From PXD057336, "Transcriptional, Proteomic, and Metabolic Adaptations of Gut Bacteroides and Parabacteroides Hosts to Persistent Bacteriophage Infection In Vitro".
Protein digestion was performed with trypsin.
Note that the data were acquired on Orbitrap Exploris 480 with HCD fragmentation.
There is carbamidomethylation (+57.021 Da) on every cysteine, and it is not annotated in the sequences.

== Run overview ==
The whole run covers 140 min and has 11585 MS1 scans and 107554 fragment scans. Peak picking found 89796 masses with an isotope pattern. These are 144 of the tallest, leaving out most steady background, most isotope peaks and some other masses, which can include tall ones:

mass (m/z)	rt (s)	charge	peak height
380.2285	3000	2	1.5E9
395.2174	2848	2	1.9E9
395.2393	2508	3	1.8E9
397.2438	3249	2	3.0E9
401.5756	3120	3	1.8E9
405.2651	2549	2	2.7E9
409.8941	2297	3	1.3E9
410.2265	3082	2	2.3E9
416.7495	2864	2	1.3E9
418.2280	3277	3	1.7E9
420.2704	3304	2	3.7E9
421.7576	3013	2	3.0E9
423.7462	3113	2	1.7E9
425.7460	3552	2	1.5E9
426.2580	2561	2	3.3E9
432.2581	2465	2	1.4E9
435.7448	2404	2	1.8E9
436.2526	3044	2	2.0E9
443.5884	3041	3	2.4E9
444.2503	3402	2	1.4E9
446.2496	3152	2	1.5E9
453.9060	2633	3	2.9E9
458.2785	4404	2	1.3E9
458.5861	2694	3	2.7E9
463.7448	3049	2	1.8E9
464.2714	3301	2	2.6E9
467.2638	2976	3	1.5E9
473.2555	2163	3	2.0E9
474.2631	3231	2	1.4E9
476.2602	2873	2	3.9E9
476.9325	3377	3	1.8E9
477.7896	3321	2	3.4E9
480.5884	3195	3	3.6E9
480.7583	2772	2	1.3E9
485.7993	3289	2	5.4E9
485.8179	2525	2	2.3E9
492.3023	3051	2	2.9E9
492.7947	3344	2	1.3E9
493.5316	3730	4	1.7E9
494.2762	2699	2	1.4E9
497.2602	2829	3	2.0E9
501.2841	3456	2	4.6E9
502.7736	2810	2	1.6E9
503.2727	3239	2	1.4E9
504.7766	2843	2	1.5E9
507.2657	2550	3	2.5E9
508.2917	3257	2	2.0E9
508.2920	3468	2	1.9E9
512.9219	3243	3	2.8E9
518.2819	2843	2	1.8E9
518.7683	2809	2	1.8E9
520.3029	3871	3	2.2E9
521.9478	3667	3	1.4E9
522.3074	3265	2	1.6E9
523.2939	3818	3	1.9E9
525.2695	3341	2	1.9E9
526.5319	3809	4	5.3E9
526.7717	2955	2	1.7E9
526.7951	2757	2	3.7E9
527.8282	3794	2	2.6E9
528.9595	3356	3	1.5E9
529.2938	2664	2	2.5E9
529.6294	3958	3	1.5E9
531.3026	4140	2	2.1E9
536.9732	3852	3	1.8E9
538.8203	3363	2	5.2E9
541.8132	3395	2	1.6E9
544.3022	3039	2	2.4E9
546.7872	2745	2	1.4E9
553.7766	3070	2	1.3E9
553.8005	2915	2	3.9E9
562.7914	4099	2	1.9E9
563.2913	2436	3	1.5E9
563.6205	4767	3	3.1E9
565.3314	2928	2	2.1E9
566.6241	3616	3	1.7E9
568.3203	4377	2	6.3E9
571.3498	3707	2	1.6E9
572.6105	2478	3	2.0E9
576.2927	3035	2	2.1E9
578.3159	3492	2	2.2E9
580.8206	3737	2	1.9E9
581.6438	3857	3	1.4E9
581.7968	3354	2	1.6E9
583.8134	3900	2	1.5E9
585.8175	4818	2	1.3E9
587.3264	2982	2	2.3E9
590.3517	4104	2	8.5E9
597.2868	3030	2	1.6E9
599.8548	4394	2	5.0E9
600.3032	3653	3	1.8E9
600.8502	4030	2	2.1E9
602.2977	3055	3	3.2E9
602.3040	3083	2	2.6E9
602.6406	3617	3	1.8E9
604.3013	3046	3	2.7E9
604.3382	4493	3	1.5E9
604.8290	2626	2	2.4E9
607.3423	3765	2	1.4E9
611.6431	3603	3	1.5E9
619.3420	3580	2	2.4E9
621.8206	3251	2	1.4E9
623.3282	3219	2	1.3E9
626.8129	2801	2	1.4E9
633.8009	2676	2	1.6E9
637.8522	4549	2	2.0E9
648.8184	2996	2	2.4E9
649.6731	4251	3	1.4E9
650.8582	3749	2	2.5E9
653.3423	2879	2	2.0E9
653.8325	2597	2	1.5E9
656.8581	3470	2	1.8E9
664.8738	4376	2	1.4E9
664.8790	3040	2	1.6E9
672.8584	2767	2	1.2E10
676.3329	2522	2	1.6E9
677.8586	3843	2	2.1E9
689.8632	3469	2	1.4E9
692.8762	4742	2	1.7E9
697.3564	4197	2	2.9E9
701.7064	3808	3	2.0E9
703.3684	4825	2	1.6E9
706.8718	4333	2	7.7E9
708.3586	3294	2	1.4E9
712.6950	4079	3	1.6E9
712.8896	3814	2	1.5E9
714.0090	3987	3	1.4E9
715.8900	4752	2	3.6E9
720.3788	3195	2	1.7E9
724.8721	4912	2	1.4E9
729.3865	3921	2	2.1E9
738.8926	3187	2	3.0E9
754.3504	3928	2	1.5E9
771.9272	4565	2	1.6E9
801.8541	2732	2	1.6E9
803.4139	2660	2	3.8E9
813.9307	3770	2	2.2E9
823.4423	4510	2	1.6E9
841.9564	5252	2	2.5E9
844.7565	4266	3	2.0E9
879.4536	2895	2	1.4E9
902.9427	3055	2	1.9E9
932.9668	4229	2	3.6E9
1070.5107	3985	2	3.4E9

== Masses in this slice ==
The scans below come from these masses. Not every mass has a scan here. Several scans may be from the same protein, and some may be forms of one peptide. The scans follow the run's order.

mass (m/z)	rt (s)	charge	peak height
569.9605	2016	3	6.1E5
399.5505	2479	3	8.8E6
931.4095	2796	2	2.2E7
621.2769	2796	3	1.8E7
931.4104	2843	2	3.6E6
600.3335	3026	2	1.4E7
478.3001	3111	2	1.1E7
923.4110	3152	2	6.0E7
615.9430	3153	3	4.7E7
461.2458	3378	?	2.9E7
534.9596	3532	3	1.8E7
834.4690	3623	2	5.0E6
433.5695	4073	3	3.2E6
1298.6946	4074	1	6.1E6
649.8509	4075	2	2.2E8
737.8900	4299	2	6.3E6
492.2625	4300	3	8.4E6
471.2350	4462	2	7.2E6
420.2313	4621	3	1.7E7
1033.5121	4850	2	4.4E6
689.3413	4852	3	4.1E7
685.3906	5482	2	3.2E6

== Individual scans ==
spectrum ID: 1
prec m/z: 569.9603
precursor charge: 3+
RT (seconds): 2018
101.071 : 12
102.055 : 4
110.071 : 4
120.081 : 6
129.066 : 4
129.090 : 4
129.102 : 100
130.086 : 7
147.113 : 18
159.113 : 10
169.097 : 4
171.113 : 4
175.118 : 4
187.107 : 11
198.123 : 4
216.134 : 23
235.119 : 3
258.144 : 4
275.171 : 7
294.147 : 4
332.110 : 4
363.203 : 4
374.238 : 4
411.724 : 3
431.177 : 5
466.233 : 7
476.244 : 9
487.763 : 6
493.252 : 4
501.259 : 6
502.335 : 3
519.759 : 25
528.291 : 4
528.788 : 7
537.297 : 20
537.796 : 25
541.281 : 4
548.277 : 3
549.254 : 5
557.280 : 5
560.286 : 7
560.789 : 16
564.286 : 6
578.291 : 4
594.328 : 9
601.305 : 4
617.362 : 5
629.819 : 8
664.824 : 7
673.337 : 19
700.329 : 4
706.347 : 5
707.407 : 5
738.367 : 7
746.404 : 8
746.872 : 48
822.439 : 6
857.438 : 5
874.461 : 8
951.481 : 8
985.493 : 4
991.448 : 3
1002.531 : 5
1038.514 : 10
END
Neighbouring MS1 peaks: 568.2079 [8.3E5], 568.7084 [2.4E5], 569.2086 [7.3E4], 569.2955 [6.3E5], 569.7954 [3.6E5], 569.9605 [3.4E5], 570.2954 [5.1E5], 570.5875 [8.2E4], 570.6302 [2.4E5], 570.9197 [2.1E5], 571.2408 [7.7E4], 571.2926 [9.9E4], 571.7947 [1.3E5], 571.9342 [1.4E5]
Explained peaks: y1 = 147.113, y2 = 275.171, y3 = 374.238, y4 = 502.335, y5 = 617.362, y6 = 746.404, y7 = 874.461, y8 = 1002.531, y10++ = 601.305, y11++ = 629.819, y12++ = 673.337, y13++ = 746.872, b2 = 216.134, b3 = 363.203, b6 = 578.291, b7 = 706.347, y1-H2O = 129.102, y1-NH3 = 130.086, y2-NH3 = 258.144, y7-NH3 = 857.438, y8-NH3 = 985.493, y8-NH3++ = 493.252, y9-NH3++ = 557.280, y12-NH3++ = 664.824, y13-NH3++ = 738.367, b2-H2O = 198.123, b6-H2O = 560.286, prec-NH3+++ = 564.286, imm(Q) = 101.071, imm(E) = 102.055, imm(F) = 120.081
Proposed peptide: SKFSGAQQQEDKVQK - 99%
Another precursor seems to contribute: VSEDIKTAM[+15.9949]K, 2+, precursor 569.30. Ions: b2 = 187.107, y2 = 294.147, b4 = 431.177, y4 = 466.233, y5 = 594.328, y6 = 707.407, y7 = 822.439, y8 = 951.481, y9 = 1038.514

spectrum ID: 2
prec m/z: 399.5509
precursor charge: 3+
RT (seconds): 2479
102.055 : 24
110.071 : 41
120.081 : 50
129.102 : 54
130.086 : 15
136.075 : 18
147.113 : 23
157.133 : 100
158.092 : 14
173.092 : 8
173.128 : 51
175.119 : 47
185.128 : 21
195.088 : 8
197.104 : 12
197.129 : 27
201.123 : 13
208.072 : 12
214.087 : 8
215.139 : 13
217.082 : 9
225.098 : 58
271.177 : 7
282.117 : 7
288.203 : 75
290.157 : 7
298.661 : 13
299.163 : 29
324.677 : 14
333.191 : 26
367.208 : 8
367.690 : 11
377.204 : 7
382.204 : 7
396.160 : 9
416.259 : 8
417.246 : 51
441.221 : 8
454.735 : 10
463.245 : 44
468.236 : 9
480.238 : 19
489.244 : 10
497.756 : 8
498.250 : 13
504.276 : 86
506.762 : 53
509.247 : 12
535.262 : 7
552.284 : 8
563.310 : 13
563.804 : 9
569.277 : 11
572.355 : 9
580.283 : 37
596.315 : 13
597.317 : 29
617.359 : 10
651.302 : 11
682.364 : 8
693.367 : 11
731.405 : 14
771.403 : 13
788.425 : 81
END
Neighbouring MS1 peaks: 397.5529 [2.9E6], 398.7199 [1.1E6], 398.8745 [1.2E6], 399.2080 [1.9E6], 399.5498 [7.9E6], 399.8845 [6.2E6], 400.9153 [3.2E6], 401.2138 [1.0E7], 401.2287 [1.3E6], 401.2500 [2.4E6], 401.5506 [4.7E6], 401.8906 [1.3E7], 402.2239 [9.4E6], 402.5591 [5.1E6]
Explained peaks: y1 = 175.119, y2 = 288.203, y3 = 417.246, y4 = 504.276, y5 = 617.359, y6 = 731.405, y7 = 788.425, y8++ = 463.245, y9++ = 506.762, b2 = 185.128, b6 = 580.283, b7 = 693.367, y1-NH3 = 158.092, y2-NH3 = 271.177, y7-NH3 = 771.403, y8-NH3++ = 454.735, y9-H2O++ = 497.756, y9-NH3++ = 498.250, a2 = 157.133, int. LS-CO = 173.128, int. HG = 195.088, int. SH-CO = 197.104, int. LS = 201.123, int. SE = 217.082, int. SH = 225.098, int. SHG = 282.117, int. SHGN = 396.160, imm(E) = 102.055, imm(H) = 110.071
Proposed peptide: ALSHGNLSEIR - 99%

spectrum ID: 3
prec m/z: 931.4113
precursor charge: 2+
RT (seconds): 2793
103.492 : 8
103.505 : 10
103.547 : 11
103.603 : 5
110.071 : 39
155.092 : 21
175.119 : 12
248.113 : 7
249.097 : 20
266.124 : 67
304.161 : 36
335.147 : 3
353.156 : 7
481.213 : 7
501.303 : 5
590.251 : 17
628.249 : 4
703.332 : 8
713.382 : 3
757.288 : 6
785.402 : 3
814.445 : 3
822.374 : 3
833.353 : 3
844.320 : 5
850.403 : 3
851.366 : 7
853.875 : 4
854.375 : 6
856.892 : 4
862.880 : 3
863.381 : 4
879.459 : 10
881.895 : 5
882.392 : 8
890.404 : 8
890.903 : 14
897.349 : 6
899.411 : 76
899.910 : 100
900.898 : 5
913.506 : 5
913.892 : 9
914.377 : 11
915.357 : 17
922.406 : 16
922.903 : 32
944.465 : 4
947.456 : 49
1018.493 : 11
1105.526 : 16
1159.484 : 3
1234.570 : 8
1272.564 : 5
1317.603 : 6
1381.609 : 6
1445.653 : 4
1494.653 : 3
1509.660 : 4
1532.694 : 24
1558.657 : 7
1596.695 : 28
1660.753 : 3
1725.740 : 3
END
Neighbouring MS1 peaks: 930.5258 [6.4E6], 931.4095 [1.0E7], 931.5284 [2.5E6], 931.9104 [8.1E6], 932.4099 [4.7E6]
Explained peaks: y1 = 175.119, y2 = 304.161, y5 = 590.251, y6 = 703.332, y7 = 850.403, y8 = 947.456, y9 = 1018.493, y10 = 1105.526, y11 = 1234.570, y12 = 1381.609, y13 = 1509.660, y14 = 1596.695, y15++ = 862.880, b2 = 266.124, b3 = 353.156, b4 = 481.213, b5 = 628.249, b6 = 757.288, b7 = 844.320, b8 = 915.357, b10 = 1159.484, b11 = 1272.564, b14 = 1558.657, y12-CH4SO = 1317.603, y13-CH4SO = 1445.653, y14-CH4SO = 1532.694, y15-CH4SO = 1660.753, y15-H2O++ = 853.875, b2-H2O = 248.113, b2-NH3 = 249.097, b3-H2O = 335.147, b8-CH4SO = 851.366, b8-H2O = 897.349, b14-CH4SO = 1494.653, prec-CH4SO++ = 899.411, prec-H2O++ = 922.406, prec-NH3++ = 922.903, imm(H) = 110.071, y15-H2O++ 13C = 854.375, y15++ 13C = 863.381, prec-CH4SO++ 13C = 899.910
Proposed peptide: HQSQM[+15.9949]ESAPFLGNDER - 99%

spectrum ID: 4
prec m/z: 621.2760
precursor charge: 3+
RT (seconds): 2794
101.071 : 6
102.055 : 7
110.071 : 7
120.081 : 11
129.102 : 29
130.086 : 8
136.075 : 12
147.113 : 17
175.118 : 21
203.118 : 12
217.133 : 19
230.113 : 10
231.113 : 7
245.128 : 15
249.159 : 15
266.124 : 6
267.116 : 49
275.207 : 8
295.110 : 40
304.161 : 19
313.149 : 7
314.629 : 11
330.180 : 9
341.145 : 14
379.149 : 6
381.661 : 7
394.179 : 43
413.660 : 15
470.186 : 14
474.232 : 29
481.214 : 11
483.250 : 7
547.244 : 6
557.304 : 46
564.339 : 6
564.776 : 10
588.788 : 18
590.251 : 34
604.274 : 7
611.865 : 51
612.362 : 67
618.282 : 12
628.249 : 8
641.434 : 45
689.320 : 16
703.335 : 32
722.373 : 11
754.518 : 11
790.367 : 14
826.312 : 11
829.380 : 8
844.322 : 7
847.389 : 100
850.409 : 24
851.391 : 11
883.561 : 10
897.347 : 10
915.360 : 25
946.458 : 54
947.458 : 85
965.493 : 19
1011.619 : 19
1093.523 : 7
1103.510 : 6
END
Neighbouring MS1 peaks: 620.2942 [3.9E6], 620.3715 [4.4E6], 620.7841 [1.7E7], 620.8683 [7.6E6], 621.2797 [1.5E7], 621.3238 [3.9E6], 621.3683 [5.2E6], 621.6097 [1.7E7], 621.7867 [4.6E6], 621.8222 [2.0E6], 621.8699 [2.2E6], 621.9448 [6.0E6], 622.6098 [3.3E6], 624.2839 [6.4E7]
Same neutral mass as scan 3, at another charge and at about the same time. Recurring here: that scan's b7, b8, y1, y2, y5, y6, y7 and y8.
Explained peaks: y1 = 175.118, y2 = 304.161, y4++ = 267.116, y5 = 590.251, y6 = 703.335, y7 = 850.409, y8 = 947.458, y8++ = 474.232, b2 = 266.124, b4 = 481.214, b5 = 628.249, b5++ = 314.629, b6++ = 379.149, b7 = 844.322, b8 = 915.360, b7-H2O = 826.312, b7-H2O++ = 413.660, b8-H2O = 897.347, imm(Q) = 101.071, imm(E) = 102.055, imm(H) = 110.071, imm(F) = 120.081
Proposed peptide: HQSQM[+15.9949]ESAPFLGNDER - 99%
Another precursor seems to contribute: M[+15.9949]FVGTAAQEDR, 2+, precursor 620.78. Ions: b2 = 295.110, b3 = 394.179, y4 = 547.244, y5 = 618.282, y6 = 689.320, y7 = 790.367, y8 = 847.389, y9 = 946.458, y10 = 1093.523

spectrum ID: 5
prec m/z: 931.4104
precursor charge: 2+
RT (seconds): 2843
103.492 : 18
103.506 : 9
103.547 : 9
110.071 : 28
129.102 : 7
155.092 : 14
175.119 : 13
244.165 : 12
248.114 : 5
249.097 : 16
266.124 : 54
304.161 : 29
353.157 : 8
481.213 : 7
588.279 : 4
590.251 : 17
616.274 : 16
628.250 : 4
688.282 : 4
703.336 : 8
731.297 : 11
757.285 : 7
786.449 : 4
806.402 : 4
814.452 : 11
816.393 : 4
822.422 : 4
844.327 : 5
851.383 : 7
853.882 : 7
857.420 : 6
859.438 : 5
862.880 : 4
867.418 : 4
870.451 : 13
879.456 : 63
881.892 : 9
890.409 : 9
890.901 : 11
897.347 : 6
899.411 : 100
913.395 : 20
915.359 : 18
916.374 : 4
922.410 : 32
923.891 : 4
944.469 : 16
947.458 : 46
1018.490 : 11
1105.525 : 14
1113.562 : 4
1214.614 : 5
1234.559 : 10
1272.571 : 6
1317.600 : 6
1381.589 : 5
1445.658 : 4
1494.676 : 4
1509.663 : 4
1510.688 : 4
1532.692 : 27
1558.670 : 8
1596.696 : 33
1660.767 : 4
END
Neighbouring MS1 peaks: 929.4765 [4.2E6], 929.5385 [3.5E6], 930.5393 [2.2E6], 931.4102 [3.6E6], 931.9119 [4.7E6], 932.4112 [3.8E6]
The same neutral mass as scan 4, in a different charge state. Shared peaks include scan 4's b5, b7, b8, y1, y2, y5, y6 and y8.
Explained peaks: y1 = 175.119, y2 = 304.161, y5 = 590.251, y6 = 703.336, y8 = 947.458, y9 = 1018.490, y10 = 1105.525, y11 = 1234.559, y12 = 1381.589, y13 = 1509.663, y14 = 1596.696, y15++ = 862.880, b2 = 266.124, b3 = 353.157, b4 = 481.213, b5 = 628.250, b6 = 757.285, b7 = 844.327, b8 = 915.359, b11 = 1272.571, b14 = 1558.670, y12-CH4SO = 1317.600, y13-CH4SO = 1445.658, y14-CH4SO = 1532.692, y15-H2O++ = 853.882, b2-H2O = 248.114, b2-NH3 = 249.097, b8-H2O = 897.347, prec-CH4SO++ = 899.411, prec-H2O++ = 922.410, imm(H) = 110.071
Proposed peptide: HQSQM[+15.9949]ESAPFLGNDER - 99%

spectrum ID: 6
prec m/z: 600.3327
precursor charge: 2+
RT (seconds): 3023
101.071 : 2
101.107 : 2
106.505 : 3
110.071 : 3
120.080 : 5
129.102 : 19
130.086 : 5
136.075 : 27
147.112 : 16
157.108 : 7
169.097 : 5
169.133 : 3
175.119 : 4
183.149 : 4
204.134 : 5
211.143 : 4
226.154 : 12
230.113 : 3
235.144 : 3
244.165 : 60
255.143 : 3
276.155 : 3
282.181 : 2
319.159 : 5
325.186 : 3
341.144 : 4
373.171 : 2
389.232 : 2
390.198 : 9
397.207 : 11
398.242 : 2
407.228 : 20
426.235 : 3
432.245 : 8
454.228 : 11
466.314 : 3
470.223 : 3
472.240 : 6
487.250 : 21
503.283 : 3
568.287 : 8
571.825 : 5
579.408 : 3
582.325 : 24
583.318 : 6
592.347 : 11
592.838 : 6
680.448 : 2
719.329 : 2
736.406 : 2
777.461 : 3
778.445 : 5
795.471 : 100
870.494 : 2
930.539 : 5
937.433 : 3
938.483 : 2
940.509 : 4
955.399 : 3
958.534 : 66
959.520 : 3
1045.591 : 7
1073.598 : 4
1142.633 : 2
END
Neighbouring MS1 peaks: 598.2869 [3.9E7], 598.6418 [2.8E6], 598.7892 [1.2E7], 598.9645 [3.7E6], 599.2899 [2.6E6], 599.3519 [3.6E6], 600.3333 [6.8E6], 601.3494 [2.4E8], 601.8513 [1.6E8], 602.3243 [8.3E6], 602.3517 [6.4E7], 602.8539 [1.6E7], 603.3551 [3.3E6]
Explained peaks: -
Proposed peptide: unassigned

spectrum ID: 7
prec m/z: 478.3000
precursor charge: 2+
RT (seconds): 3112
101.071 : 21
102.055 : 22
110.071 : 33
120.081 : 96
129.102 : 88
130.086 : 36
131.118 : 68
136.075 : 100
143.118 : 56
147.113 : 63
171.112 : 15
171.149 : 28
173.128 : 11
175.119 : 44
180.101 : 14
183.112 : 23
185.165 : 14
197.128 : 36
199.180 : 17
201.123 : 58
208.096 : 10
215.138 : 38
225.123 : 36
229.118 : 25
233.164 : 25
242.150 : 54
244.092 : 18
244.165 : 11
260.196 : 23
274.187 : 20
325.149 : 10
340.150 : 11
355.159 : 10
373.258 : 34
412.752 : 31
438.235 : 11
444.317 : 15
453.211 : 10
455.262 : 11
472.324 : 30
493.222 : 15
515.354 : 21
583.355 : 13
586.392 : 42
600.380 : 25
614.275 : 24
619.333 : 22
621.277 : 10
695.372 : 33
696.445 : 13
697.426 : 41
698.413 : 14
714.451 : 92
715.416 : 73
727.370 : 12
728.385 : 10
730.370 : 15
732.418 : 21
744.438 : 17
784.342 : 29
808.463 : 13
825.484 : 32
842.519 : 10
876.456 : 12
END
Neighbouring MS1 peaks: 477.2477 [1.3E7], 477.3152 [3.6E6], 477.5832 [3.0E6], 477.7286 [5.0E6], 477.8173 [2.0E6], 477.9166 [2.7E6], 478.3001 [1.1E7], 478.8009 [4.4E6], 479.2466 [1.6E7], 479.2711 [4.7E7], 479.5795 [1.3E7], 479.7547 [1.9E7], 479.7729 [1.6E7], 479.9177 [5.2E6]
Explained peaks: y1 = 147.113, y2 = 260.196, y4 = 444.317, y5 = 515.354, y6 = 586.392, y7 = 714.451, b2 = 242.150, y1-H2O = 129.102, y1-NH3 = 130.086, y7-NH3 = 697.426, y8-NH3 = 825.484, b2-NH3 = 225.123, imm(Q) = 101.071
Proposed peptide: LQQAAALLK - 99%

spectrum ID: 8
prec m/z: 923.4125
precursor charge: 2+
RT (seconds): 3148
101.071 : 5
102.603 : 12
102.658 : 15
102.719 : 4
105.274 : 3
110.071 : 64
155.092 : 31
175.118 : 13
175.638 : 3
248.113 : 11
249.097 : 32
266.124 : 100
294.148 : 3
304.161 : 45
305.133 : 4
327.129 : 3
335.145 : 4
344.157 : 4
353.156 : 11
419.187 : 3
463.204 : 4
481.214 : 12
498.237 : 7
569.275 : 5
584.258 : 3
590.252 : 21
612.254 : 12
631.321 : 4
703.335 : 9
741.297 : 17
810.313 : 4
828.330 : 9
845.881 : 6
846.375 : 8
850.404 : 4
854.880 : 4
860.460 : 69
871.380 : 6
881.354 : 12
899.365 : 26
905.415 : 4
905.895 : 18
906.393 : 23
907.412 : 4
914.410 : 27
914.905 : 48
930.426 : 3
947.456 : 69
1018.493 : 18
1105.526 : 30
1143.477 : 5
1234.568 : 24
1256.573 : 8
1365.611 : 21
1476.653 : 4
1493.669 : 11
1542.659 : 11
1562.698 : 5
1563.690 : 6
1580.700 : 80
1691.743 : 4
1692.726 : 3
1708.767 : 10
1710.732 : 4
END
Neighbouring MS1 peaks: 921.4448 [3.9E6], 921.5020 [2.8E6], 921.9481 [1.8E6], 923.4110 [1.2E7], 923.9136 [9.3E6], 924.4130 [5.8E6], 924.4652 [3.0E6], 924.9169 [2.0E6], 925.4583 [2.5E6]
Relative to scan 4, the neutral mass is about 16.00 Da lighter. The peaks in common include that scan's b2, b4, y1, y2, y5, y6, y7 and y8. Shifted by that mass: scan 4's b5 to 612.254, b7 to 828.330, b8 to 899.365.
Explained peaks: y1 = 175.118, y2 = 304.161, y3 = 419.187, y5 = 590.252, y6 = 703.335, y7 = 850.404, y8 = 947.456, y9 = 1018.493, y10 = 1105.526, y11 = 1234.568, y12 = 1365.611, y13 = 1493.669, y14 = 1580.700, y15 = 1708.767, y15++ = 854.880, b2 = 266.124, b3 = 353.156, b4 = 481.214, b5 = 612.254, b6 = 741.297, b7 = 828.330, b8 = 899.365, b10 = 1143.477, b11 = 1256.573, b14 = 1542.659, y8-NH3 = 930.426, y14-H2O = 1562.698, y15-NH3 = 1691.743, y15-H2O++ = 845.881, y15-NH3++ = 846.375, b2-H2O = 248.113, b2-NH3 = 249.097, b3-H2O = 335.145, b4-H2O = 463.204, b7-H2O = 810.313, b8-H2O = 881.354, a5 = 584.258, prec-H2O++ = 914.410, prec-NH3++ = 914.905, int. QSQ = 344.157, imm(Q) = 101.071, imm(H) = 110.071, y14-H2O 13C = 1563.690
Proposed peptide: HQSQMESAPFLGNDER - 99%

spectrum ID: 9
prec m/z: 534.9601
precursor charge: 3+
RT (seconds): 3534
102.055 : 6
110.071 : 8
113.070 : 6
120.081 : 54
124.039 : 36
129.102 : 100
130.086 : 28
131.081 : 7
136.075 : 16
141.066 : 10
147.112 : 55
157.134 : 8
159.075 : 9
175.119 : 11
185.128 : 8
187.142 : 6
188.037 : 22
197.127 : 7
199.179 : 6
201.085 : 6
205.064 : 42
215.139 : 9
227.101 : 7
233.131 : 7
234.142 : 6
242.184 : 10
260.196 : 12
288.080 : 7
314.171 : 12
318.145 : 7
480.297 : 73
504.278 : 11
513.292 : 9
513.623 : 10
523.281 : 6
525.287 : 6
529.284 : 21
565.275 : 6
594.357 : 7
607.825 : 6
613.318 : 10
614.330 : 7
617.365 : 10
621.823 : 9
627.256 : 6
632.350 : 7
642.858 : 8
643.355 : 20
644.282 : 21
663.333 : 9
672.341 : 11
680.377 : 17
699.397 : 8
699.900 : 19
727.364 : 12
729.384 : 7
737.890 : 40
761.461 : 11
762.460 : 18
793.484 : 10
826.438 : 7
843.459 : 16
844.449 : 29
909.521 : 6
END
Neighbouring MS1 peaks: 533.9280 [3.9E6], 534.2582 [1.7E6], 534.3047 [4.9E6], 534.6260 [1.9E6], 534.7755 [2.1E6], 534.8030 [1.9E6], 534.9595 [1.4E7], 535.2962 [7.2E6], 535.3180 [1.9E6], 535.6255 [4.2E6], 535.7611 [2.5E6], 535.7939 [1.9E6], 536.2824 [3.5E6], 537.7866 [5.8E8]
Explained peaks: y1 = 147.112, y2 = 260.196, y8++ = 480.297, y10++ = 594.357, y12++ = 680.377, y13++ = 737.890, b6 = 644.282, b10++ = 565.275, b11++ = 621.823, b12++ = 672.341, y1-H2O = 129.102, y1-NH3 = 130.086, y2-H2O = 242.184, y11-H2O++ = 642.858, y11-NH3++ = 643.355, y13-NH3++ = 729.384, b2-NH3 = 227.101, b6-NH3 = 627.256, b12-H2O++ = 663.333, prec-NH3+++ = 529.284, int. DGD = 288.080
Proposed peptide: KDGDIDTRDILTIK - 99%

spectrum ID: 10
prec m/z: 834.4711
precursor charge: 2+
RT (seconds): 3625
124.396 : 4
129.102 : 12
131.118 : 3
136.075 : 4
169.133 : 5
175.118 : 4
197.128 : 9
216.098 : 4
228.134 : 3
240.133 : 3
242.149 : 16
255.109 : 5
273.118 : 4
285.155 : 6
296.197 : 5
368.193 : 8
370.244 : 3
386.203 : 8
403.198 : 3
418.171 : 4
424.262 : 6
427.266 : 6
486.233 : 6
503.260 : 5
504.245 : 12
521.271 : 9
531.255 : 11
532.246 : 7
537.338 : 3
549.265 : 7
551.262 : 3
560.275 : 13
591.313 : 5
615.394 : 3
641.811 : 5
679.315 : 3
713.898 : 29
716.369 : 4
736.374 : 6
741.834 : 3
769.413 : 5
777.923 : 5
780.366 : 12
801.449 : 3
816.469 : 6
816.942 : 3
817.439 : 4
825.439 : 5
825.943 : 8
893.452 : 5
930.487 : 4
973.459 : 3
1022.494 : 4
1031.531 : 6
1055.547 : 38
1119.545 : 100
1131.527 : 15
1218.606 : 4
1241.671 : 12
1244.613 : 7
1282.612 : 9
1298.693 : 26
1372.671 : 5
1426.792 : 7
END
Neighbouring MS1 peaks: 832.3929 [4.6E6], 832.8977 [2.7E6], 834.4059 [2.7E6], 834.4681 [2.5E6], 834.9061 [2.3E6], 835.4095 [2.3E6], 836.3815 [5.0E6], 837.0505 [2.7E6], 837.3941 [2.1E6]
Explained peaks: y1 = 175.118, y7 = 801.449, y8 = 930.487, y9 = 1031.531, y11 = 1241.671, y12 = 1298.693, y13 = 1426.792, y13++ = 713.898, y14++ = 777.923, b2 = 242.149, b3 = 370.244, b4 = 427.266, y14-NH3++ = 769.413
Proposed peptide: IQKGPLTEADVEIVR - 99%
Another precursor seems to contribute: LGNTYPEITQM[+15.9949]QTR, 2+, precursor 834.40. Ions: b3 = 285.155, b4 = 386.203, b5 = 549.265, y4 = 551.262, y5 = 679.315, y6 = 780.366, y7 = 893.452, y8 = 1022.494, y9 = 1119.545, y10 = 1282.612

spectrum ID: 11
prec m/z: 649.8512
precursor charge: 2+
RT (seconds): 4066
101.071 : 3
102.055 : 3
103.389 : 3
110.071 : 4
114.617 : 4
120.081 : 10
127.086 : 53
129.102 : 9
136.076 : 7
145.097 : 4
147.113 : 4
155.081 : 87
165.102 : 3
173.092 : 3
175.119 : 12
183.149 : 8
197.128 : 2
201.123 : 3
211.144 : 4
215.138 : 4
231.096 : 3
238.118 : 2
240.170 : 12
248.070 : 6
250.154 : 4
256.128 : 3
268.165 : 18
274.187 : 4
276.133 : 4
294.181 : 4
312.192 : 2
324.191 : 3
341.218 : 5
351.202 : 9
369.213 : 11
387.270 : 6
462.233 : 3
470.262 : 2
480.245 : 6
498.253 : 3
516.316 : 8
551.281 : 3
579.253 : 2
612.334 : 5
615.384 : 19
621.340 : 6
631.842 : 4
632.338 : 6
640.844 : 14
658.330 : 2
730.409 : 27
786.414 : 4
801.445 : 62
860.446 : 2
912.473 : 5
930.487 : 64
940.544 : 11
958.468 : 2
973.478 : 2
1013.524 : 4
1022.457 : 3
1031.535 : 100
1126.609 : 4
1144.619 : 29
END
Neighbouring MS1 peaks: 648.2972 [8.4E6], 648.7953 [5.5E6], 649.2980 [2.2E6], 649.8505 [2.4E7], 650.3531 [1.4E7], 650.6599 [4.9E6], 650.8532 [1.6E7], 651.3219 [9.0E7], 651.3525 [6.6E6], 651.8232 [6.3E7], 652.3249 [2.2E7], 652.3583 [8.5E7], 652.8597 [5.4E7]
Compared with scan 10, the neutral mass is about 369.24 Da lighter. The peaks in common include scan 10's y1, y7, y8 and y9.
Explained peaks: y1 = 175.119, y2 = 274.187, y3 = 387.270, y4 = 516.316, y5 = 615.384, y6 = 730.409, y7 = 801.445, y8 = 930.487, y9 = 1031.535, y10 = 1144.619, y11++ = 621.340, b2 = 155.081, b3 = 268.165, b4 = 369.213, b5 = 498.253, y8-H2O = 912.473, y9-H2O = 1013.524, y10-H2O = 1126.609, y11-H2O++ = 612.334, b3-H2O = 250.154, b4-H2O = 351.202, b5-H2O = 480.245, b6-H2O = 551.281, a2 = 127.086, a3 = 240.170, a4 = 341.218, a5 = 470.262, prec-H2O++ = 640.844, int. PL-CO = 183.149, int. LT-H2O = 197.128, int. PL = 211.144, int. LT = 215.138, int. TE = 231.096, int. PLT-H2O = 294.181, int. PLT = 312.192, imm(E) = 102.055
Proposed peptide: GPLTEADVEIVR - 99%

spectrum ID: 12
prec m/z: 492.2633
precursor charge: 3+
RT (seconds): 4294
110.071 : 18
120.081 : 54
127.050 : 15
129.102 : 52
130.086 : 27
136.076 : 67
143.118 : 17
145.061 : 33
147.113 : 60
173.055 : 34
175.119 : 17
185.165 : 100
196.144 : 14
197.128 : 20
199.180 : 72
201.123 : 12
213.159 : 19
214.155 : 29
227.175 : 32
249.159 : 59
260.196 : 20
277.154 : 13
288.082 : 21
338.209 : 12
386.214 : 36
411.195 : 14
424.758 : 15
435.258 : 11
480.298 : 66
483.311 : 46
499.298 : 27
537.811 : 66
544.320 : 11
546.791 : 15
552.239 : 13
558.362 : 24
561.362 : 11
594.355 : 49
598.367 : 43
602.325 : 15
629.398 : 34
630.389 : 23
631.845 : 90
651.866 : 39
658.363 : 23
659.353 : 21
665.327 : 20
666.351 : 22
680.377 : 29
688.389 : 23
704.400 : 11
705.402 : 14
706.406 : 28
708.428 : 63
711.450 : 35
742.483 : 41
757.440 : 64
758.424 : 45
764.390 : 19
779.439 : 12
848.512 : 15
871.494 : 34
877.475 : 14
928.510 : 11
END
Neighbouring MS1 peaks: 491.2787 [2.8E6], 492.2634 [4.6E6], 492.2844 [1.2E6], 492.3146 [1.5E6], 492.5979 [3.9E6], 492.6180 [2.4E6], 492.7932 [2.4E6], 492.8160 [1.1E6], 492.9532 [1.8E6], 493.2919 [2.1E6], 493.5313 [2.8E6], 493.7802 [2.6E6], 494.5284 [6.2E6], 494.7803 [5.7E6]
Against scan 9, this peptide measures about 128.09 Da lighter. Recurring here: scan 9's y1, y2, y8++, y10++ and y12++.
Explained peaks: y1 = 147.113, y2 = 260.196, y8++ = 480.298, y9++ = 537.811, y10++ = 594.355, y11++ = 651.866, y12++ = 680.377, b2 = 173.055, b3 = 288.082, y1-H2O = 129.102, y1-NH3 = 130.086, a2 = 145.061
Proposed peptide: DGDIDTRDILTIK - 99%
Another precursor seems to contribute: VIGIDEHLVIPNR, 3+, precursor 492.28. Ions: y1 = 175.119, b2 = 213.159, y3 = 386.214, y4 = 499.298, y5 = 598.367, y6 = 711.450, b7 = 764.390, y7 = 848.512, b8 = 877.475

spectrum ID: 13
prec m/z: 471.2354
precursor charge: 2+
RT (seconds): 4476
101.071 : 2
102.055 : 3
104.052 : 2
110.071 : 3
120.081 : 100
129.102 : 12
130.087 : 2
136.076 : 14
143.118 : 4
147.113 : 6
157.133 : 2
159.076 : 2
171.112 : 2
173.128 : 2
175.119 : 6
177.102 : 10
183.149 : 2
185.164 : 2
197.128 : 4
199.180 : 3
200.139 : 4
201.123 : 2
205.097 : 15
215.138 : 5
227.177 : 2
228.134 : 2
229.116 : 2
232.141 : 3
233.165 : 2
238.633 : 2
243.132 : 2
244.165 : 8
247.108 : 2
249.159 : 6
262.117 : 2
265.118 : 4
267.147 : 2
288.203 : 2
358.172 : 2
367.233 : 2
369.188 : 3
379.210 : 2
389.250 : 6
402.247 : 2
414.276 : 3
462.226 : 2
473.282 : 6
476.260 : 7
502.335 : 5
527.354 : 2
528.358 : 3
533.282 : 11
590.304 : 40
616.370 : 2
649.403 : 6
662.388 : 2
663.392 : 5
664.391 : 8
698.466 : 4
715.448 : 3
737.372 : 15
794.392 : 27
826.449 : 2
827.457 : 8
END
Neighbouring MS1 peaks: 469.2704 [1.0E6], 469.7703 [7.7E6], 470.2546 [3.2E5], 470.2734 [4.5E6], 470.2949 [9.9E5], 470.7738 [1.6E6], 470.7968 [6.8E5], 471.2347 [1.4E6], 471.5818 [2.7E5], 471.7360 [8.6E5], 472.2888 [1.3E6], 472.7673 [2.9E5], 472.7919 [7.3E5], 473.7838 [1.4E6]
Explained peaks: y1 = 175.119, y2 = 232.141, y3 = 379.210, y4 = 476.260, y4++ = 238.633, y5 = 533.282, y5++ = 267.147, y6 = 590.304, y7 = 737.372, y7++ = 369.188, y8 = 794.392, b2 = 205.097, a2 = 177.102, prec-H2O++ = 462.226, int. GFG = 262.117, imm(F) = 120.081
Proposed peptide: FGFGGPFGR - 99%

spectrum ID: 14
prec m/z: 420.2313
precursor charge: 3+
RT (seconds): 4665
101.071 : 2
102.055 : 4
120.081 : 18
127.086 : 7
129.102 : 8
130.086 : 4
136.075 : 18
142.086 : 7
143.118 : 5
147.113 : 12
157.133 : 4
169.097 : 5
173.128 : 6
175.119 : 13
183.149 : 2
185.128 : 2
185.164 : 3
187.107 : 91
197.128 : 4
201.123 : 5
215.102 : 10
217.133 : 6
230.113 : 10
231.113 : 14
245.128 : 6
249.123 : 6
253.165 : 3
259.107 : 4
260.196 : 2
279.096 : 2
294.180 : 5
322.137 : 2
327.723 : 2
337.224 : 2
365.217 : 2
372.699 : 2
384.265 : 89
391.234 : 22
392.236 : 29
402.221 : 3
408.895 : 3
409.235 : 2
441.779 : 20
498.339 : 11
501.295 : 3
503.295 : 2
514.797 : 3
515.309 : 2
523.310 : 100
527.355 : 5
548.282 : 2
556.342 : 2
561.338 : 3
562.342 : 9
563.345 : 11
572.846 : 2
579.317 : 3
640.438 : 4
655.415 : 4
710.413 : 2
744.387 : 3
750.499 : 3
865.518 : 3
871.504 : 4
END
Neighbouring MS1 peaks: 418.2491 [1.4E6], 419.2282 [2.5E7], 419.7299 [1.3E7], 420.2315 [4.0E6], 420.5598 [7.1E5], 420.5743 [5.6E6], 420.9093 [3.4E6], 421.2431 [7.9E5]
Explained peaks: -
Proposed peptide: no peptide assigned

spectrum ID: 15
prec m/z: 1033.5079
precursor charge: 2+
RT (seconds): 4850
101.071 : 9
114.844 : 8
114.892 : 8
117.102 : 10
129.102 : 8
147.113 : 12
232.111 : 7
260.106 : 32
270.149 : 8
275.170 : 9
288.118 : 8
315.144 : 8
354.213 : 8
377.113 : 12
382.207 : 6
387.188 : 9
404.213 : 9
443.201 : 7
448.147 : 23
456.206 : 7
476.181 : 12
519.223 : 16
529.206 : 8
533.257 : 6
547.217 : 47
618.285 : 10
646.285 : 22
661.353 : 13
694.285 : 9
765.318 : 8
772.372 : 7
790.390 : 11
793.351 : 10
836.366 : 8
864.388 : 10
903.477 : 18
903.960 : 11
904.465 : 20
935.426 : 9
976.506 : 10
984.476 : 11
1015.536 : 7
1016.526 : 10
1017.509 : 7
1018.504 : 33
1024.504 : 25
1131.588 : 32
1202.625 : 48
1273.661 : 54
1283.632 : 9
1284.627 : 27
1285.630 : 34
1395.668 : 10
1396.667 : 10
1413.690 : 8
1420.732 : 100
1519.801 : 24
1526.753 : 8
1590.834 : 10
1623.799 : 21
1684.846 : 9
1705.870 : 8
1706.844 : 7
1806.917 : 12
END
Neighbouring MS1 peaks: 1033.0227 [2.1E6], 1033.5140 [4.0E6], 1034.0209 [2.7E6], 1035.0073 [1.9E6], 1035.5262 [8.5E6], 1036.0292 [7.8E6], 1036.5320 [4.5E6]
Explained peaks: y1 = 147.113, y3 = 275.170, y4 = 404.213, y5 = 533.257, y6 = 661.353, y7 = 790.390, y8 = 903.477, y9 = 1018.504, y10 = 1131.588, y11 = 1202.625, y12 = 1273.661, y13 = 1420.732, y14 = 1519.801, y15 = 1590.834, y16 = 1705.870, y17 = 1806.917, y17++ = 903.960, b2 = 260.106, b4 = 476.181, b5 = 547.217, b6 = 646.285, b7 = 793.351, b8 = 864.388, b9 = 935.426, y1-H2O = 129.102, y4-NH3 = 387.188, b5-H2O = 529.206, a2 = 232.111, a5 = 519.223, prec-H2O++ = 1024.504, int. TDA = 288.118, int. CTD = 377.113, int. CTDA = 448.147, y17++ 13C = 904.465
Proposed peptide: VCTDAVFAAIDLEKEEGAK - 99%

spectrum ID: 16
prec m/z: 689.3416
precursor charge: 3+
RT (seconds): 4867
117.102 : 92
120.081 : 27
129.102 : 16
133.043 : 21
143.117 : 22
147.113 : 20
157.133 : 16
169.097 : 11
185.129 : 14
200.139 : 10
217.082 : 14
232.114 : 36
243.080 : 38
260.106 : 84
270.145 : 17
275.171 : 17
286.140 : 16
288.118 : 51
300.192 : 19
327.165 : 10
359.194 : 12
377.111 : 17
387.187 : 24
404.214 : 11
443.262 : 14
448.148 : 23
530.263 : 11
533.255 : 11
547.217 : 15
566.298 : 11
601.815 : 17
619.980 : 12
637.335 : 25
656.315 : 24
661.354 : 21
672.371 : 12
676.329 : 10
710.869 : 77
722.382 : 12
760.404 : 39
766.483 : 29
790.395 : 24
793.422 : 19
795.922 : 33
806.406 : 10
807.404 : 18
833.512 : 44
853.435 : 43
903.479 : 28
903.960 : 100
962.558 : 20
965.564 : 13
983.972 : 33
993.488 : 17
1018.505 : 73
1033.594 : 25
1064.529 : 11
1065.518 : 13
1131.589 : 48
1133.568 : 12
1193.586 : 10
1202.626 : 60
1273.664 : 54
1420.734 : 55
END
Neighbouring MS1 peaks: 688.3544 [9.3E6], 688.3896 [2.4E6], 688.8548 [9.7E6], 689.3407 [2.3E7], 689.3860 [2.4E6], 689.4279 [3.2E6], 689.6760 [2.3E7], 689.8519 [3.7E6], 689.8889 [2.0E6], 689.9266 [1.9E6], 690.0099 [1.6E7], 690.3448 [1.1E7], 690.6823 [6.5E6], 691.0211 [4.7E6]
The same neutral mass as scan 15, in a different charge state and at about the same time. Recurring here: that scan's y7, y8, y9, y10, y11, y12, y13 and y17++.
Explained peaks: y1 = 147.113, y3 = 275.171, y4 = 404.214, y5 = 533.255, y6 = 661.354, y7 = 790.395, y8 = 903.479, y9 = 1018.505, y10 = 1131.589, y10++ = 566.298, y11 = 1202.626, y11++ = 601.815, y12 = 1273.664, y12++ = 637.335, y13 = 1420.734, y13++ = 710.869, y14++ = 760.404, y15++ = 795.922, y16++ = 853.435, y17++ = 903.960, y18++ = 983.972, y18+++ = 656.315, b2 = 260.106, b5 = 547.217, y1-H2O = 129.102, y2-H2O = 200.139, y4-NH3 = 387.187, a2 = 232.114, int. AI-CO = 157.133, int. AI = 185.129, int. TD = 217.082, int. DAV = 286.140, int. TDA = 288.118, int. CTD = 377.111, int. CTDA = 448.148, imm(F) = 120.081, imm(C(cam)) = 133.043
Proposed peptide: VCTDAVFAAIDLEKEEGAK - 99%

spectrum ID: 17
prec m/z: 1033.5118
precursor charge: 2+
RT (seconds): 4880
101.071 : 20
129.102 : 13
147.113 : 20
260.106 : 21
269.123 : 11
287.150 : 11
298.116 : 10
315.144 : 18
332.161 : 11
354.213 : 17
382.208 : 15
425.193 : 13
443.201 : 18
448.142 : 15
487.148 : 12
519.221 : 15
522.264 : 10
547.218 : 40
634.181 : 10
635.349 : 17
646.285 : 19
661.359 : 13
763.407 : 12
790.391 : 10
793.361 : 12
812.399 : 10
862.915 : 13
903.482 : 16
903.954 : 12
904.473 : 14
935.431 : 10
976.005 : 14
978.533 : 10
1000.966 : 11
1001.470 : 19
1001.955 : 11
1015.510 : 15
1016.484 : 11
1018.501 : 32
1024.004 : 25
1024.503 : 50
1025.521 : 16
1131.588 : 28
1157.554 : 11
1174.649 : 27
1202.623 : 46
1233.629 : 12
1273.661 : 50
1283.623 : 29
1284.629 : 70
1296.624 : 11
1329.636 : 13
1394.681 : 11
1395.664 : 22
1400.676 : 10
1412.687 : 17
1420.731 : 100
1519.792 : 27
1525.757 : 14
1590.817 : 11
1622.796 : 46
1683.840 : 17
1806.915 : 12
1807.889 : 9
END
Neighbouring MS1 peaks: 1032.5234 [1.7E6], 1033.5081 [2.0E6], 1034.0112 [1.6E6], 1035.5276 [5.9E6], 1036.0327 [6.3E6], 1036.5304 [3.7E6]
The same neutral mass as scan 16, at another charge and at about the same time. Recurring here: scan 16's y7, y8, y9, y10, y11, y12, y13 and y17++.
Explained peaks: y1 = 147.113, y6 = 661.359, y7 = 790.391, y8 = 903.482, y9 = 1018.501, y10 = 1131.588, y11 = 1202.623, y12 = 1273.661, y13 = 1420.731, y14 = 1519.792, y15 = 1590.817, y17 = 1806.915, y17++ = 903.954, b2 = 260.106, b5 = 547.218, b6 = 646.285, b7 = 793.361, b9 = 935.431, y1-H2O = 129.102, y9-NH3 = 1001.470, a5 = 519.221, prec-H2O++ = 1024.503
Proposed peptide: VCTDAVFAAIDLEKEEGAK - 99%

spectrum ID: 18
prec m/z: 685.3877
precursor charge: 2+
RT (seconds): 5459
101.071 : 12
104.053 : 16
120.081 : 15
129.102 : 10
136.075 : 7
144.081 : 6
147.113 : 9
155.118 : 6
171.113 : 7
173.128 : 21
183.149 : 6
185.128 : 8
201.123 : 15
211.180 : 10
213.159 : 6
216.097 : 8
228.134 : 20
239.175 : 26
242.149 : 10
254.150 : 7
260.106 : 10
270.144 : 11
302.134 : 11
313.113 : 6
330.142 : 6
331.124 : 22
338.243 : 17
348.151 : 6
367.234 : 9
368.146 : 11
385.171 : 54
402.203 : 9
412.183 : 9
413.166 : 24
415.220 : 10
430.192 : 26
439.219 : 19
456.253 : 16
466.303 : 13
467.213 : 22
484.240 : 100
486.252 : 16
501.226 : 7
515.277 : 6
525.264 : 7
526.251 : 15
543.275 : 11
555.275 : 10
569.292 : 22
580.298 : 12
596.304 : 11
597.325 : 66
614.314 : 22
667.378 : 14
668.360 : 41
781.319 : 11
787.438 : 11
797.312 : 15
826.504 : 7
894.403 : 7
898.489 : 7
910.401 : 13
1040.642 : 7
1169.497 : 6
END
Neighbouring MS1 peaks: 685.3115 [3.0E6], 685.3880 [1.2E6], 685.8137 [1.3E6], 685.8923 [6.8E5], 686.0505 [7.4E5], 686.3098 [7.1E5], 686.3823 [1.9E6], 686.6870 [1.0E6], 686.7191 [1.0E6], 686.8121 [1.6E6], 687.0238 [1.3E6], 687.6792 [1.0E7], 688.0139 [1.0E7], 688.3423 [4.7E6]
Explained peaks: y1 = 147.113, y7 = 826.504, y9 = 1040.642, b3 = 330.142, y1-H2O = 129.102, a2 = 171.113, imm(M) = 104.053
Proposed peptide: TPMTLIINPLEK - 85%

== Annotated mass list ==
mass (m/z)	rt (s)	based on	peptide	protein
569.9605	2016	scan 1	SKFSGAQQQEDKVQK	histidine kinase (A0A139LC88)
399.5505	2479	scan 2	ALSHGNLSEIR	histidine kinase (A0A139LC88)
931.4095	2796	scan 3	HQSQM[+15.9949]ESAPFLGNDER	Glucosamine-6-phosphate deaminase (A0A3E4KU19)
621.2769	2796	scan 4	HQSQM[+15.9949]ESAPFLGNDER	Glucosamine-6-phosphate deaminase (A0A3E4KU19)
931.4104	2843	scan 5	HQSQM[+15.9949]ESAPFLGNDER	Glucosamine-6-phosphate deaminase (A0A3E4KU19)
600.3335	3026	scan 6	unknown	-
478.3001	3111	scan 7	LQQAAALLK	histidine kinase (A0A139LC88)
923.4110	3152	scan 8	HQSQMESAPFLGNDER	Glucosamine-6-phosphate deaminase (A0A3E4KU19)
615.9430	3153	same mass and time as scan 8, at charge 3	HQSQMESAPFLGNDER	Glucosamine-6-phosphate deaminase (A0A3E4KU19)
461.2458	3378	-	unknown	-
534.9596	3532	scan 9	KDGDIDTRDILTIK	Glucosamine-6-phosphate deaminase (A0A3E4KU19)
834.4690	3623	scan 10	IQKGPLTEADVEIVR	Glucosamine-6-phosphate deaminase (A0A3E4KU19)
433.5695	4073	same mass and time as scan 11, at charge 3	GPLTEADVEIVR	Glucosamine-6-phosphate deaminase (A0A3E4KU19)
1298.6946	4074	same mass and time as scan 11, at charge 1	GPLTEADVEIVR	Glucosamine-6-phosphate deaminase (A0A3E4KU19)
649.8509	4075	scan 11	GPLTEADVEIVR	Glucosamine-6-phosphate deaminase (A0A3E4KU19)
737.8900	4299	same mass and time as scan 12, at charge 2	DGDIDTRDILTIK	Glucosamine-6-phosphate deaminase (A0A3E4KU19)
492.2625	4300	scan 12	DGDIDTRDILTIK	Glucosamine-6-phosphate deaminase (A0A3E4KU19)
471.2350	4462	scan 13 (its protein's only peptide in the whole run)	FGFGGPFGR	Uncharacterized protein (A0A139L2W4) (rests on one peptide)
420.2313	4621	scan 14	unknown	-
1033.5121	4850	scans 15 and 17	VCTDAVFAAIDLEKEEGAK	Glucosamine-6-phosphate deaminase (A0A3E4KU19)
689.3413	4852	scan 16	VCTDAVFAAIDLEKEEGAK	Glucosamine-6-phosphate deaminase (A0A3E4KU19)
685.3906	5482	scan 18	TPMTLIINPLEK	histidine kinase (A0A139LC88)

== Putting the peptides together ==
- Scans 1, 2, 7 and 18: 4 peptides of histidine kinase (HMPREF2531_02676, A0A139LC88, Bacteroides intestinalis). These scans cover residues 761-771, 842-853, 1239-1253 and 1317-1325 of its 1367 residues.
- Scans 3, 4, 5, 8, 9, 10, 11, 12, 15, 16 and 17: 6 peptides of Glucosamine-6-phosphate deaminase (DWZ95_07030, A0A3E4KU19, Bacteroides intestinalis). These scans cover residues 462-475, 510-524, 550-568 and 611-626 of its 663 residues.